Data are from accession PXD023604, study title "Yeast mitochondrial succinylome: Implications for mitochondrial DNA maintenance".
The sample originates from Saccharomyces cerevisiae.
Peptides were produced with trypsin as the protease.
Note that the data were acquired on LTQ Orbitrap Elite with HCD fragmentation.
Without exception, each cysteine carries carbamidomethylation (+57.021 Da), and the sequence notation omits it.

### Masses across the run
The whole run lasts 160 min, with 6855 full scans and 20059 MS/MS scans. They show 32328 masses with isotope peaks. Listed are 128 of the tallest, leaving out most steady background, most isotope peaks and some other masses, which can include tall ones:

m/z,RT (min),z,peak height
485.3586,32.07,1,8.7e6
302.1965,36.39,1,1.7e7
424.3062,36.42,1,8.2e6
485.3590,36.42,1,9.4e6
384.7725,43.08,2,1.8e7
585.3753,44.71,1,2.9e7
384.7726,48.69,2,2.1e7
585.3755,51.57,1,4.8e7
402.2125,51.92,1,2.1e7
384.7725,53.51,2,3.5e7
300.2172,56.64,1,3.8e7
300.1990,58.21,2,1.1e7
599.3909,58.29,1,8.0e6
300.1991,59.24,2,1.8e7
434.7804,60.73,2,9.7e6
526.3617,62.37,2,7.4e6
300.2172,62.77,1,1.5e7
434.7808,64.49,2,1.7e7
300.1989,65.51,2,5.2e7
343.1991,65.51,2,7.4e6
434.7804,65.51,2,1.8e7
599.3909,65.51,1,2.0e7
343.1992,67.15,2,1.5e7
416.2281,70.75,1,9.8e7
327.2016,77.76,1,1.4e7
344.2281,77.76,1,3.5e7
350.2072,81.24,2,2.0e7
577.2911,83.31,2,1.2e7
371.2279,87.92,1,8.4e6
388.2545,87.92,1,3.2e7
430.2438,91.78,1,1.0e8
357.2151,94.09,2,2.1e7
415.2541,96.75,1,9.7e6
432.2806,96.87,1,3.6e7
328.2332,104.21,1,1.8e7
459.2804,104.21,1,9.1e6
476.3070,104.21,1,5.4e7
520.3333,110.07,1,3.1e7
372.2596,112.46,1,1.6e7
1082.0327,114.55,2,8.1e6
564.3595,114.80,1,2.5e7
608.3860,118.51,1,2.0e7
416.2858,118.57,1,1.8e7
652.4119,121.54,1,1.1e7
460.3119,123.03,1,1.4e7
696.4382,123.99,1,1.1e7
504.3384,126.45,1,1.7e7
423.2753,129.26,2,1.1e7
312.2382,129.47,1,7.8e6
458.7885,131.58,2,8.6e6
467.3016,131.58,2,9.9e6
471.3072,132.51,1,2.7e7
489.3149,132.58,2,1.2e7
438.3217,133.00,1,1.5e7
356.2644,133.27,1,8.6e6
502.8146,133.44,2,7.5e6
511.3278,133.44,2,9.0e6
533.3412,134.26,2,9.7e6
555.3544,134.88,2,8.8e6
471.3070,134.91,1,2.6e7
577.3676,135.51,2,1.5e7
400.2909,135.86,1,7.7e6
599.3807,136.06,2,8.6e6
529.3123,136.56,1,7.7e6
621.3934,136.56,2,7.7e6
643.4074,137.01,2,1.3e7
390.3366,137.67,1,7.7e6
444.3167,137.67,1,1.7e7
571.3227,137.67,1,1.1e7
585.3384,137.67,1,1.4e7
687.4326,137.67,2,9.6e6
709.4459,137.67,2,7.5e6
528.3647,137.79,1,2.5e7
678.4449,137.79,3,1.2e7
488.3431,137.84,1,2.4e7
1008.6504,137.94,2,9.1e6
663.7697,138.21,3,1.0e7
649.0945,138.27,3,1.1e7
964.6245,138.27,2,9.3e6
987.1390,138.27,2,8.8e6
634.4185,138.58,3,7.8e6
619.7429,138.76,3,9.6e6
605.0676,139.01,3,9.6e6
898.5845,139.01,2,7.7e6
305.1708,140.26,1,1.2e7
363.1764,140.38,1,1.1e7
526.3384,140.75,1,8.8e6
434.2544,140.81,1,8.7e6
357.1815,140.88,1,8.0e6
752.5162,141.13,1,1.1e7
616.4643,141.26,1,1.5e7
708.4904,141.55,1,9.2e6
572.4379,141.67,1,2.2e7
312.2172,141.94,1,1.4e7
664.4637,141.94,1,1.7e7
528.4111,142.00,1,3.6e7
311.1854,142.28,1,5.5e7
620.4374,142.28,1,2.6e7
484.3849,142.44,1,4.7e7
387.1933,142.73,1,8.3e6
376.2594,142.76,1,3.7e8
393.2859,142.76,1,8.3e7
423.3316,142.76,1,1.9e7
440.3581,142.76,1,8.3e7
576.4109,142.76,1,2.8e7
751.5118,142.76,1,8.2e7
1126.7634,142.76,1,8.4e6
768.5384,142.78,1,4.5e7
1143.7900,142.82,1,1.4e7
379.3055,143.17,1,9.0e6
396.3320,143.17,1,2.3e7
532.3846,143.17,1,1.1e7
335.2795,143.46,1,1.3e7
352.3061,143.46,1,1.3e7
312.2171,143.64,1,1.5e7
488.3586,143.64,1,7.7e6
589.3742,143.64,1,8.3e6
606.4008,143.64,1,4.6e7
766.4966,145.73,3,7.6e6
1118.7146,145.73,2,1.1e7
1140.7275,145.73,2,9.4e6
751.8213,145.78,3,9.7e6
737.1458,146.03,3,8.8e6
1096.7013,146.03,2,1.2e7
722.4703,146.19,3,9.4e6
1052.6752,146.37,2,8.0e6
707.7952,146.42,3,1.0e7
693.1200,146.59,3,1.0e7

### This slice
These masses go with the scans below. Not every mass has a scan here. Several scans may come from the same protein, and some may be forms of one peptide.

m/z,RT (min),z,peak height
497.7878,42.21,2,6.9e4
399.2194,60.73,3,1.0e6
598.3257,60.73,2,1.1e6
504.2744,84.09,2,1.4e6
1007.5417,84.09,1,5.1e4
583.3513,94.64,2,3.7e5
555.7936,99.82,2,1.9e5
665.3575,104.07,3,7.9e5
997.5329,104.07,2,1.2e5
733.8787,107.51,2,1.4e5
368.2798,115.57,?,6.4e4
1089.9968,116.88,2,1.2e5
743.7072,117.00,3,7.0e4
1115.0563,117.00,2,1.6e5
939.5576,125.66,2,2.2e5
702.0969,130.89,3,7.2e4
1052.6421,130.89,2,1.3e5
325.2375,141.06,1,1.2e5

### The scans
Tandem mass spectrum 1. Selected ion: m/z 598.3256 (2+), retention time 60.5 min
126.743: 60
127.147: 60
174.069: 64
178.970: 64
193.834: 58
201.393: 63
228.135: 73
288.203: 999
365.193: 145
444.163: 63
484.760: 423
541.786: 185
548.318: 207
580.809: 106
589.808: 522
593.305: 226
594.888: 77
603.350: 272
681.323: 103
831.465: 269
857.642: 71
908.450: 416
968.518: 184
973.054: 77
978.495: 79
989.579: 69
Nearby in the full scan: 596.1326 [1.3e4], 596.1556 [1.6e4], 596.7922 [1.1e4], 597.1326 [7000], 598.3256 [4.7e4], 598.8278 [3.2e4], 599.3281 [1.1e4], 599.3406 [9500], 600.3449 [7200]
Peptide: LNHK[Succinyl]VTDLR
Reliability: very high, 99%
Ion assignments:
ion	m/z
y2+	288.203
y5+	603.350
y6+	831.465
y7+	968.518
y7++	484.760
y8++	541.786
b2+	228.135
b3+	365.193
b4+	593.305
b7+	908.450
precursor-NH3++	589.808

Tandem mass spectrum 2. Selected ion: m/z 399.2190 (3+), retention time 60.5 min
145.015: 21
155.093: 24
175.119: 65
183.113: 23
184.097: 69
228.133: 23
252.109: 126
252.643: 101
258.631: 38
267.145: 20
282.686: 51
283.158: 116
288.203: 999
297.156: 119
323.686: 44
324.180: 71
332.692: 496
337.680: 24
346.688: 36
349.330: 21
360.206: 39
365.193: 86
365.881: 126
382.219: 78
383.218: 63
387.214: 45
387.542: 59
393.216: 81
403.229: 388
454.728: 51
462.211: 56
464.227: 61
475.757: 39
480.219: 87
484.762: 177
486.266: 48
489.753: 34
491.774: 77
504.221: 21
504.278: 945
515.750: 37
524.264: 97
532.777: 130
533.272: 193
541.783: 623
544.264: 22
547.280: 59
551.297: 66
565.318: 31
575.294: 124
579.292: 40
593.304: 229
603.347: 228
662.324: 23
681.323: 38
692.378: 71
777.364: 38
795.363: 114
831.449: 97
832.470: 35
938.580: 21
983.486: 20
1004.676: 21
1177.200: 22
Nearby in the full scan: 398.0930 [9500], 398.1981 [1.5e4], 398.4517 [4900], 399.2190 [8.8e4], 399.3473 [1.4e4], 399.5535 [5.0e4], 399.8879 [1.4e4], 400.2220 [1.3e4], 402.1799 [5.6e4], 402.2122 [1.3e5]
The same neutral mass as scan 1, in a different charge state and at about the same time. Recurring here: scan 1's b2+, b3+, b4+, y2+, y5+, y6+, y7++ and y8++.
Peptide: LNHK[Succinyl]VTDLR
Reliability: very high, 99%
Ion assignments:
ion	m/z
y1+	175.119
y2+	288.203
y3+	403.229
y4+	504.278
y4++	252.643
y5+	603.347
y6+	831.449
y7++	484.762
y8++	541.783
b2+	228.133
b3+	365.193
b4+	593.304
b4++	297.156
b5+	692.378
b5++	346.688
b7++	454.728
y4-H2O+	486.266
y7-H2O++	475.757
y8-H2O++	532.777
y8-NH3++	533.272
b4-H2O+	575.294
b5-H2O++	337.680
precursor-H2O+++	393.216
internal NH	252.109
internal NHK[Succinyl]	480.219
internal K[Succinyl]VTD	544.264
internal NHK[Succinyl]V	579.292

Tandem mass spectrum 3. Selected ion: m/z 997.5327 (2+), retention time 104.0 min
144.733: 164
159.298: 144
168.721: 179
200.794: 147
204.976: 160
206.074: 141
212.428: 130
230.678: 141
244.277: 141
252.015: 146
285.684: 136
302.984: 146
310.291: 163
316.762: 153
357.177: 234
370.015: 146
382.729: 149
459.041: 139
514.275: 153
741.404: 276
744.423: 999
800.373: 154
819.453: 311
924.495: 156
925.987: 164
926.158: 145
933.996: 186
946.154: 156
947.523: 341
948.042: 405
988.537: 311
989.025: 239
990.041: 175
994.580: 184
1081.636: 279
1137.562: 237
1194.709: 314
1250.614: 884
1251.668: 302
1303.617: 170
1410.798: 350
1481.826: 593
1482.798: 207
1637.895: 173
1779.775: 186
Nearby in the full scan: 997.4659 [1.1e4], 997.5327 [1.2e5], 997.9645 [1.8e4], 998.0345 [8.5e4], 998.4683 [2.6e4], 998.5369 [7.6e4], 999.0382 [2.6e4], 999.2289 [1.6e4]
Peptide: GAK[Succinyl]GVATDLSHIPTNSVVK
Reliability: high, 90%
Ion assignments:
ion	m/z
y7+	744.423
y9+	994.580
y14++	741.404
y16+	1637.895
y16++	819.453
b3+	357.177
b8+	800.373
b11+	1137.562
b12+	1250.614
b18++	924.495
precursor-H2O++	988.537
precursor-NH3++	989.025

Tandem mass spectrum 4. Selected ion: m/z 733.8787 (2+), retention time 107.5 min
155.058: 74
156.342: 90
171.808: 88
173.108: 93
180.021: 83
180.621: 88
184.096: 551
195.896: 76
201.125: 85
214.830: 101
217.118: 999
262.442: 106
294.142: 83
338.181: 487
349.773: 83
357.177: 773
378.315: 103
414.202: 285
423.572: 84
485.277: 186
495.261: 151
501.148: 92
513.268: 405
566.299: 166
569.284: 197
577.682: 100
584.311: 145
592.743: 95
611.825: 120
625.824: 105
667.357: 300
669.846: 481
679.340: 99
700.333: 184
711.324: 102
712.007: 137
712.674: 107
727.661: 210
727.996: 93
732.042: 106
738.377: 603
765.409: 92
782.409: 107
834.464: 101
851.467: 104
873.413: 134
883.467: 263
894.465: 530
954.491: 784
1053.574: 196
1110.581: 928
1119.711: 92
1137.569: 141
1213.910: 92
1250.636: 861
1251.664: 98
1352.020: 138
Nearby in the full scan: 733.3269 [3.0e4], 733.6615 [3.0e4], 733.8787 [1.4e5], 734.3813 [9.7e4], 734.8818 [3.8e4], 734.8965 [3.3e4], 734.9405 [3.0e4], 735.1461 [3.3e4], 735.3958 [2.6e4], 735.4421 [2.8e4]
Compared with scan 3, the neutral mass is about 527.31 Da lighter. Recurring here: that scan's b3+, b11+ and b12+. Shifted by that mass: scan 3's y7+ to 217.118 (y2+ here), y16+ to 1110.581 (y11+ here).
Peptide: GAK[Succinyl]GVATDLSHIPT
Reliability: high, 90%
Ion assignments:
ion	m/z
y2+	217.118
y7+	782.409
y8+	883.467
y9+	954.491
y10+	1053.574
y11+	1110.581
y12++	669.846
b3+	357.177
b4+	414.202
b5+	513.268
b6+	584.311
b11+	1137.569
b11++	569.284
b12+	1250.636
b12++	625.824
b5-H2O+	495.261
b6-H2O+	566.299
internal LS	201.125
internal LSH	338.181

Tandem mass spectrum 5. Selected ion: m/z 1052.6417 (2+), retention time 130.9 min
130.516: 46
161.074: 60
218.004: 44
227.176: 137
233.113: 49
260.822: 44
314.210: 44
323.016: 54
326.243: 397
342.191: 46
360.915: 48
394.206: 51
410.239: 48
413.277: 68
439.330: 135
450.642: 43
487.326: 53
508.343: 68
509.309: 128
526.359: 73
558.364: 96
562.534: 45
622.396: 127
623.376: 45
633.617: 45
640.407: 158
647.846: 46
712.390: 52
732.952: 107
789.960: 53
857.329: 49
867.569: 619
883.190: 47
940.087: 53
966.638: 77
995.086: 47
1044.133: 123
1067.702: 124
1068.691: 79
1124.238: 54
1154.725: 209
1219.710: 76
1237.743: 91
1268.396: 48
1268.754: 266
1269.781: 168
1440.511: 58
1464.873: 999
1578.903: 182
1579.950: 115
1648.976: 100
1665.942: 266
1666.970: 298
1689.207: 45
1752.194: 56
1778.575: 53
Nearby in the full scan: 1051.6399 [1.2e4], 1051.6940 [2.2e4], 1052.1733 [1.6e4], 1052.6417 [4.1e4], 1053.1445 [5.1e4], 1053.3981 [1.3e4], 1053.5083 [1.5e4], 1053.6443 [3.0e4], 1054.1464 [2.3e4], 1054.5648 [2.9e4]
Peptide: ILVISNPVNSTVPIVAQVLK
Reliability: very high, 99%
Ion assignments:
ion	m/z
y4+	487.326
y5+	558.364
y8+	867.569
y9+	966.638
y10+	1067.702
y11+	1154.725
y12+	1268.754
y14+	1464.873
y14++	732.952
y15+	1578.903
y15++	789.960
y16+	1665.942
b2+	227.176
b3+	326.243
b4+	439.330
b5+	526.359
b6+	640.407
b5-H2O+	508.343
b6-H2O+	622.396
b6-NH3+	623.376
b12-H2O+	1219.710
precursor-NH3++	1044.133
internal LVIS	413.277
internal PIVAQ	509.309

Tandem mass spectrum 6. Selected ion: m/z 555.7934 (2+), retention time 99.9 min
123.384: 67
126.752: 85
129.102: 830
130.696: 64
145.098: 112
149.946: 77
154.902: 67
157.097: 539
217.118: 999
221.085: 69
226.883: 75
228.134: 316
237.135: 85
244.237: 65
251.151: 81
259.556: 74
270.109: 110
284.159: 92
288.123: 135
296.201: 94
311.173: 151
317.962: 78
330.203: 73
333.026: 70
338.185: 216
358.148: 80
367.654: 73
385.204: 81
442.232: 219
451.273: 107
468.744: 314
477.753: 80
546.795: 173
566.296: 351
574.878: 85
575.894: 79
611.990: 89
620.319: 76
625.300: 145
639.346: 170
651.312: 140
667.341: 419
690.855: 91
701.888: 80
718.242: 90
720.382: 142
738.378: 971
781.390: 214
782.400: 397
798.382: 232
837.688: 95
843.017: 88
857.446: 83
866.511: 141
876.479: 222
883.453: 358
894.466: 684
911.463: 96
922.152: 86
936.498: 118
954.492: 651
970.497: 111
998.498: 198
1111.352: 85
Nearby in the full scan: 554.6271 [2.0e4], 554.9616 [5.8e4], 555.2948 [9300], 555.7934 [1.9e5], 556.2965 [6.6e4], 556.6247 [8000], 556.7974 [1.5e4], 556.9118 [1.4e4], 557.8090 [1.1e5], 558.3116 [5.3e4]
Compared with scan 4, the neutral mass is about 356.17 Da lighter. Shared peaks include scan 4's y2+, y7+, y8+ and y9+. Moved by the same mass: scan 4's b5+ to 157.097 (b2+ here), b6+ to 228.134 (b3+ here), b11+ to 781.390 (b8+ here), b12+ to 894.466 (b9+ here).
Peptide: GVATDLSHIPT
Reliability: high, 95%
Ion assignments:
ion	m/z
y2+	217.118
y3+	330.203
y7+	782.400
y8+	883.453
y8++	442.232
y9+	954.492
y9++	477.753
b2+	157.097
b3+	228.134
b8+	781.390
b9+	894.466
y9-H2O++	468.744
b4-H2O+	311.173
a2+	129.102
precursor-H2O++	546.795
internal HI	251.151
internal LSH	338.185

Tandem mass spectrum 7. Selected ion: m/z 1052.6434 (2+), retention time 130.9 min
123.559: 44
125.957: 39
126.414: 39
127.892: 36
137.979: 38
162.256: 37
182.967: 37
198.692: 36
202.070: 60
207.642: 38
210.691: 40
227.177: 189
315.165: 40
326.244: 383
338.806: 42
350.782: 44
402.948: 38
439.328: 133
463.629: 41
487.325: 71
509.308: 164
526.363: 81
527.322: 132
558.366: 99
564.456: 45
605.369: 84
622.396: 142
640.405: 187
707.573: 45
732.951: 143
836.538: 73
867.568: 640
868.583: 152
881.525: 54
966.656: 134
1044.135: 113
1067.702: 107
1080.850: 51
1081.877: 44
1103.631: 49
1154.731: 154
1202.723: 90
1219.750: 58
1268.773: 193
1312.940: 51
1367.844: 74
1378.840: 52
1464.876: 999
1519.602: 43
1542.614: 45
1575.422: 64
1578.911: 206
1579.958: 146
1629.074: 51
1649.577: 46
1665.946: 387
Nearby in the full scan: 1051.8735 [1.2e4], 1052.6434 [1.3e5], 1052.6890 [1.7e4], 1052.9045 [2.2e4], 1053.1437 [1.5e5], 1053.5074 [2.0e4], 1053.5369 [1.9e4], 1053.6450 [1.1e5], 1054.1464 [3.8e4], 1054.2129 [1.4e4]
Same precursor as scan 5 and at about the same time. Recurring here: that scan's y9+, y10+, y11+, y12+, y14+, y14++, y15+ and y16+.
Peptide: ILVISNPVNSTVPIVAQVLK
Reliability: very high, 99%
Ion assignments:
ion	m/z
y4+	487.325
y5+	558.366
y8+	867.568
y9+	966.656
y10+	1067.702
y11+	1154.731
y12+	1268.773
y13+	1367.844
y14+	1464.876
y14++	732.951
y15+	1578.911
y16+	1665.946
b2+	227.177
b3+	326.244
b4+	439.328
b5+	526.363
b6+	640.405
b8+	836.538
y17-NH3++	881.525
b6-H2O+	622.396
precursor-NH3++	1044.135
internal ISN	315.165
internal PIVAQ	509.308

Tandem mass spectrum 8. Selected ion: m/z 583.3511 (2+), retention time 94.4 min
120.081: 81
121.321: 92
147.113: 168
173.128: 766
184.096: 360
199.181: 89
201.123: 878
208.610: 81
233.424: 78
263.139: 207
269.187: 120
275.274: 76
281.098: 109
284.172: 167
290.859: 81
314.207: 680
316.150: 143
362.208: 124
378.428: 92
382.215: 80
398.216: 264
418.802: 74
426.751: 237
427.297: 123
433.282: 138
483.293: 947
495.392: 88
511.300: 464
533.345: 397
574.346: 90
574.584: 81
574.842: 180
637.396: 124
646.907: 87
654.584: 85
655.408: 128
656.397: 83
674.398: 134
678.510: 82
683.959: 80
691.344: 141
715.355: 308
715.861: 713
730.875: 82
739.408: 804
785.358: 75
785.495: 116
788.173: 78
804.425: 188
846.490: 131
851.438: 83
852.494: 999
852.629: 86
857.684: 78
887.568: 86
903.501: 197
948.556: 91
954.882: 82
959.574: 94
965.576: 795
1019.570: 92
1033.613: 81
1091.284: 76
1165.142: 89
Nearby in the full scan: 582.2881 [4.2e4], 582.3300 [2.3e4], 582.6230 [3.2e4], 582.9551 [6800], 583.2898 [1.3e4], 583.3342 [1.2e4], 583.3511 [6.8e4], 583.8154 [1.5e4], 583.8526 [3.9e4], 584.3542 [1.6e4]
Peptide: SLLLK[Succinyl]LNHK
Reliability: high, 90%
Ion assignments:
ion	m/z
y1+	147.113
y2+	284.172
y3+	398.216
y4+	511.300
y5+	739.408
y6+	852.494
y6++	426.751
y7+	965.576
y7++	483.293
b2+	201.123
b3+	314.207
b4+	427.297
b5+	655.408
y7-NH3+	948.556
b5-H2O+	637.396
a2+	173.128
precursor-H2O++	574.346
precursor-NH3++	574.842

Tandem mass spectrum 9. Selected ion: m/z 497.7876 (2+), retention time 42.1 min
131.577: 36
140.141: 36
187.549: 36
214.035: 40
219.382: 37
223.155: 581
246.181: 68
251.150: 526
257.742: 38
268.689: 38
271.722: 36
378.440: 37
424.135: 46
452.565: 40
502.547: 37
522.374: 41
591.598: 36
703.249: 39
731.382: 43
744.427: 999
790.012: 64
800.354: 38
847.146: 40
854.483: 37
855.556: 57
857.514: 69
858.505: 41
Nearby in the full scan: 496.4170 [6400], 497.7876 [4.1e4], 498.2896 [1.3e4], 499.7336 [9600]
Peptide: HIPTNSVVK
Reliability: very low, 35%
Ion assignments:
ion	m/z
y2+	246.181
y7+	744.427
y8+	857.514
b2+	251.150
b7-H2O+	731.382
a2+	223.155

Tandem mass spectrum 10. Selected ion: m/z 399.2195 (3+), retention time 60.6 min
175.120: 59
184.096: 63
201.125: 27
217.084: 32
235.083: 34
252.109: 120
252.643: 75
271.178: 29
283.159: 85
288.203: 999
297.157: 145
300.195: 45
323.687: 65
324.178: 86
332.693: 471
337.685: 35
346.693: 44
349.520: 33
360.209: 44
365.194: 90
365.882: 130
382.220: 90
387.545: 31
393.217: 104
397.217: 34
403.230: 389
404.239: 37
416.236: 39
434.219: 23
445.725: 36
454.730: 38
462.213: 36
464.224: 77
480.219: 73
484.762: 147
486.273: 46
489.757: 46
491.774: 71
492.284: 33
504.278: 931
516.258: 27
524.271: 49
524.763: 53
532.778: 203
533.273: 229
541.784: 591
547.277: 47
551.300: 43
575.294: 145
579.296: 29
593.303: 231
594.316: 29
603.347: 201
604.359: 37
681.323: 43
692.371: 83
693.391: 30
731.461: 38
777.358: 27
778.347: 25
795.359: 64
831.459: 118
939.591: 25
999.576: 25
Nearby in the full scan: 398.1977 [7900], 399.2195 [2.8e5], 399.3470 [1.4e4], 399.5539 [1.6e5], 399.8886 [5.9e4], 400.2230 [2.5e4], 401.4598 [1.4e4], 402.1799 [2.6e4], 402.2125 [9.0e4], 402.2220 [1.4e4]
The same neutral mass as scan 1, in a different charge state and at about the same time. Recurring here: scan 1's b3+, b4+, y2+, y5+, y6+, y7++ and y8++.
Peptide: LNHK[Succinyl]VTDLR
Reliability: very high, 99%
Ion assignments:
ion	m/z
y1+	175.120
y2+	288.203
y3+	403.230
y4+	504.278
y4++	252.643
y5+	603.347
y6+	831.459
y6++	416.236
y7++	484.762
y8++	541.784
b3+	365.194
b4+	593.303
b4++	297.157
b5+	692.371
b5++	346.693
b6++	397.217
b7++	454.730
y2-NH3+	271.178
y4-H2O+	486.273
y8-H2O++	532.778
y8-NH3++	533.273
b4-H2O+	575.294
b5-H2O++	337.685
b7-H2O++	445.725
precursor-H2O+++	393.217
internal VT	201.125
internal TD	217.084
internal NH	252.109
internal NHK[Succinyl]	480.219

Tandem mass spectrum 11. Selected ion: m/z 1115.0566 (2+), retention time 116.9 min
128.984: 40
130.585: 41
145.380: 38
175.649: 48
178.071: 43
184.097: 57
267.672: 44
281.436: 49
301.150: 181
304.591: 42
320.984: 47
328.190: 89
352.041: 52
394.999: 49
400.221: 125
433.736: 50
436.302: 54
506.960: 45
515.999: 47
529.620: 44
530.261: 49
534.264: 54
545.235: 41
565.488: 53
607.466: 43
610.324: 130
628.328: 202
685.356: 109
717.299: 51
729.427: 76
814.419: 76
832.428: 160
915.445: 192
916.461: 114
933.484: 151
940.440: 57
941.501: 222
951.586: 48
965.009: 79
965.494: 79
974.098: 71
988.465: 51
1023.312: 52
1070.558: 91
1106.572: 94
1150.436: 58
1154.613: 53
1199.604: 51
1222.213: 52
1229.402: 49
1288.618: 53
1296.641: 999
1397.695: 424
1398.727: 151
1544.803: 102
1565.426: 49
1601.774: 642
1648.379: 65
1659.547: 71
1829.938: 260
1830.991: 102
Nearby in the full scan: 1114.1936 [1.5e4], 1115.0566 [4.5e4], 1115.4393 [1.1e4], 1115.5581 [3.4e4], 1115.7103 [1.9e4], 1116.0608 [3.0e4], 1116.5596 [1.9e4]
Peptide: NSVVK[Succinyl]GFTPEEPDGLNNALK
Reliability: high, 90%
Ion assignments:
ion	m/z
y7+	729.427
y9+	941.501
y10+	1070.558
y11+	1199.604
y12+	1296.641
y13+	1397.695
y15+	1601.774
y16++	915.445
b3+	301.150
b4+	400.221
b5+	628.328
b6+	685.356
b7+	832.428
b8+	933.484
b11+	1288.618
b5-H2O+	610.324
b7-H2O+	814.419
internal VK[Succinyl]	328.190

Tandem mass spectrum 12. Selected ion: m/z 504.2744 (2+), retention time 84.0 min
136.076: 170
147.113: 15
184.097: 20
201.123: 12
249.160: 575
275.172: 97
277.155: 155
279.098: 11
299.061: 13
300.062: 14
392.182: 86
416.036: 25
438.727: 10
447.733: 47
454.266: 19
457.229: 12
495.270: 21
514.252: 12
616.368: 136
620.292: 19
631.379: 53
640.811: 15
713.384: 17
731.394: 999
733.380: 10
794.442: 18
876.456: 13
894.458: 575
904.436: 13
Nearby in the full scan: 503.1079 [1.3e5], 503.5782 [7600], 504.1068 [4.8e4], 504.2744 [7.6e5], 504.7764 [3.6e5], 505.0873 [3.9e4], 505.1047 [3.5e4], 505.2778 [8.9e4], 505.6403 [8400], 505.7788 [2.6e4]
Peptide: LYDLK[Succinyl]GAK
Reliability: very high, 99%
Ion assignments:
ion	m/z
y1+	147.113
y3+	275.172
y5+	616.368
y6+	731.394
y7+	894.458
y7++	447.733
b2+	277.155
b3+	392.182
b5+	733.380
y2-NH3+	201.123
y6-H2O+	713.384
y7-H2O++	438.727
a2+	249.160
precursor-H2O++	495.270
internal YD	279.098
internal DLK[Succinyl]	457.229
internal DLK[Succinyl]G	514.252
internal YDLK[Succinyl]	620.292
Imm-Y	136.076

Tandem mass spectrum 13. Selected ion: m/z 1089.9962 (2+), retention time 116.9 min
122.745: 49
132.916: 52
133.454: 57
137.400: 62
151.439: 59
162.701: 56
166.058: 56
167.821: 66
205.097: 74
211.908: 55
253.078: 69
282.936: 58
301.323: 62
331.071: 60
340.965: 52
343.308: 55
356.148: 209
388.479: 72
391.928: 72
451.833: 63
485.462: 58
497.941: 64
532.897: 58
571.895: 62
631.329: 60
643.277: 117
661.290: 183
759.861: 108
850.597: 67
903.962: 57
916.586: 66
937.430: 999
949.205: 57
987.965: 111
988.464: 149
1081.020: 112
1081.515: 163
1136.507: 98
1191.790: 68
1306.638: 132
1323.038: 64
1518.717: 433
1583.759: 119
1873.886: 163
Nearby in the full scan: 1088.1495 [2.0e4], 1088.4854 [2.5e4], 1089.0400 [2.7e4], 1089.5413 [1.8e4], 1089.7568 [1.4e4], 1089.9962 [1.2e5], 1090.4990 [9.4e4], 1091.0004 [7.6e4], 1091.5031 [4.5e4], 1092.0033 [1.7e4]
Peptide: GFTPEEPDGLNNALKDTDM[Oxidation]V
Reliability: high, 85%
Ion assignments:
ion	m/z
y10+	1136.507
y12+	1306.638
y14+	1518.717
y14++	759.861
y17+	1873.886
y17++	937.430
y18++	987.965
b2+	205.097
b6+	661.290
b15+	1583.759
b6-H2O+	643.277
internal PEE	356.148
y18++ isotope	988.464

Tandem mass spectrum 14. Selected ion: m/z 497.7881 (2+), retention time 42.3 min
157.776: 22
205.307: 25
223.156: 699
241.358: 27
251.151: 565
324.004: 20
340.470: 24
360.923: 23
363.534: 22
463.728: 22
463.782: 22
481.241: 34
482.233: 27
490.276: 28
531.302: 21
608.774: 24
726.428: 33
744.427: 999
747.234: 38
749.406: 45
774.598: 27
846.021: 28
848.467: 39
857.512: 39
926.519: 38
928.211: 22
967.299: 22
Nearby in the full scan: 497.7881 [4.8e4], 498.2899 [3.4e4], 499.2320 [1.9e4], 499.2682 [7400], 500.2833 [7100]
Peptide: HIPTNSVVK
Reliability: very high, 99%
Ion assignments:
ion	m/z
y7+	744.427
y8+	857.512
b2+	251.151
b8+	848.467
a2+	223.156

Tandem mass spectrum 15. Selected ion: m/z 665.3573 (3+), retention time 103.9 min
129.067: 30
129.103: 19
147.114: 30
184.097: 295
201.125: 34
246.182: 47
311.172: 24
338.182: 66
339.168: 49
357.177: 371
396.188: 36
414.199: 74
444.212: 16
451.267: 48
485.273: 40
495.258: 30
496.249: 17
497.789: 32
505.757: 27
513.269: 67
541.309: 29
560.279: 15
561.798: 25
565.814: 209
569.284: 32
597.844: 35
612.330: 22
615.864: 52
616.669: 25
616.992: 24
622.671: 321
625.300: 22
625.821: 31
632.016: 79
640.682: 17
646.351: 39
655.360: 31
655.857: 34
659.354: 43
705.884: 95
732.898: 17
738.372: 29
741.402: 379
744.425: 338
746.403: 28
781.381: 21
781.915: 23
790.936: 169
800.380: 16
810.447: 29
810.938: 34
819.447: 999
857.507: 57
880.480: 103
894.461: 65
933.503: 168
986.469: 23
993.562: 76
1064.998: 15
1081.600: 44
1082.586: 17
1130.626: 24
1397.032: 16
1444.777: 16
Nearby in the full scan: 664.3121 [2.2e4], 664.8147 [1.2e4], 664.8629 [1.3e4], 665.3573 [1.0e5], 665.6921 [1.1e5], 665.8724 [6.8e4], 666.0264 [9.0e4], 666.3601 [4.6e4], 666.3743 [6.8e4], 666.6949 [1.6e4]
Same neutral mass as scan 3, at another charge and at about the same time. Recurring here: scan 3's b3+, b8+, y7+, y14++ and y16++.
Peptide: GAK[Succinyl]GVATDLSHIPTNSVVK
Reliability: very high, 99%
Ion assignments:
ion	m/z
y1+	147.114
y2+	246.182
y7+	744.425
y8+	857.507
y9++	497.789
y10+	1081.600
y10++	541.309
y11++	597.844
y12++	655.360
y13++	705.884
y14++	741.402
y15++	790.936
y16++	819.447
y17++	933.503
y17+++	622.671
b2+	129.067
b3+	357.177
b4+	414.199
b5+	513.269
b8+	800.380
b11++	569.284
b12++	625.821
y1-H2O+	129.103
y12-H2O++	646.351
y14-NH3++	732.898
y16-H2O++	810.447
y16-NH3++	810.938
b3-H2O+	339.168
b4-H2O+	396.188
b5-H2O+	495.258
b11-H2O++	560.279
a5+	485.273
precursor-H2O+++	659.354
internal LS	201.125
internal LSH	338.182
internal LSHI	451.267
y12++ isotope	655.857

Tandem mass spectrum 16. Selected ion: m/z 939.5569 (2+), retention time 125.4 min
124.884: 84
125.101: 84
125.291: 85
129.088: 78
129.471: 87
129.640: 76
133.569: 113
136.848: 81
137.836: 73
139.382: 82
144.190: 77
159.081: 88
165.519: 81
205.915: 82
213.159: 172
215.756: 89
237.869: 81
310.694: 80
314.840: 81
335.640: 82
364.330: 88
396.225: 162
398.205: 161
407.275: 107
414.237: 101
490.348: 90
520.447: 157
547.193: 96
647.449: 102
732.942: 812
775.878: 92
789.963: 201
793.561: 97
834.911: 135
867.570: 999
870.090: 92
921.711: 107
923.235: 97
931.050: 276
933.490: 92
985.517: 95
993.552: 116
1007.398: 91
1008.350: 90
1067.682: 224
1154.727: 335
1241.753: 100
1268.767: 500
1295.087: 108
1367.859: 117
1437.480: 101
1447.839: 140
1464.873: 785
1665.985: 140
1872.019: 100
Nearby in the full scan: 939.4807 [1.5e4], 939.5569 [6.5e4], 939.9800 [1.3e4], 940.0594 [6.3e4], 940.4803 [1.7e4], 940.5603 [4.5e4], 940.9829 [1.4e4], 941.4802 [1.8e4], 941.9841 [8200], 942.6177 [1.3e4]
Relative to scan 5, the neutral mass is about 226.17 Da lighter. Shared peaks include that scan's y8+, y10+, y11+, y12+, y14+, y14++ and y15++. Moved by the same mass: that scan's b4+ to 213.159 (b2+ here), b6+ to 414.237 (b4+ here).
Peptide: VISNPVNSTVPIVAQVLK
Reliability: high, 90%
Ion assignments:
ion	m/z
y8+	867.570
y10+	1067.682
y11+	1154.727
y12+	1268.767
y14+	1464.873
y14++	732.942
y15++	789.963
y16+	1665.985
b2+	213.159
b4+	414.237
y14-NH3+	1447.839
b4-H2O+	396.225
b10-H2O+	993.552
precursor-NH3++	931.050
internal SNPV	398.205

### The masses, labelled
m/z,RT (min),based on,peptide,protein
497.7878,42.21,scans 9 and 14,HIPTNSVVK,MDH1
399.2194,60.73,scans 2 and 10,LNHK[Succinyl]VTDLR,MDH1
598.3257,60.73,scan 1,LNHK[Succinyl]VTDLR,MDH1
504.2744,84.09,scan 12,LYDLK[Succinyl]GAK,MDH1
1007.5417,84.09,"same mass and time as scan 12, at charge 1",LYDLK[Succinyl]GAK,MDH1
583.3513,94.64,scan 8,SLLLK[Succinyl]LNHK,MDH1
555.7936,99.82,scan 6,GVATDLSHIPT,MDH1
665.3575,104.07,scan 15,GAK[Succinyl]GVATDLSHIPTNSVVK,MDH1
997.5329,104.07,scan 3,GAK[Succinyl]GVATDLSHIPTNSVVK,MDH1
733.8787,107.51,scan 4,GAK[Succinyl]GVATDLSHIPT,MDH1
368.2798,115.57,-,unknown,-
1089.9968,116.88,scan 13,GFTPEEPDGLNNALKDTDM[Oxidation]V,MDH1
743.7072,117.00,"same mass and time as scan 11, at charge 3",NSVVK[Succinyl]GFTPEEPDGLNNALK,MDH1
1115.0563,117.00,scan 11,NSVVK[Succinyl]GFTPEEPDGLNNALK,MDH1
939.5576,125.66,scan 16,VISNPVNSTVPIVAQVLK,MDH1
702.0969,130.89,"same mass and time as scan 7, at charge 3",ILVISNPVNSTVPIVAQVLK,MDH1
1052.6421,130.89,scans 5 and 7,ILVISNPVNSTVPIVAQVLK,MDH1
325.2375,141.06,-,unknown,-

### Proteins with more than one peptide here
- Scans 1, 2, 3, 4, 5, 6, 7, 8, 10, 11, 12, 13, 14, 15 and 16: 11 peptides of Malate dehydrogenase, mitochondrial (MDH1, P17505). These scans cover residues 34-91 and 132-151 of its 334 residues. Scan 9 may belong here too.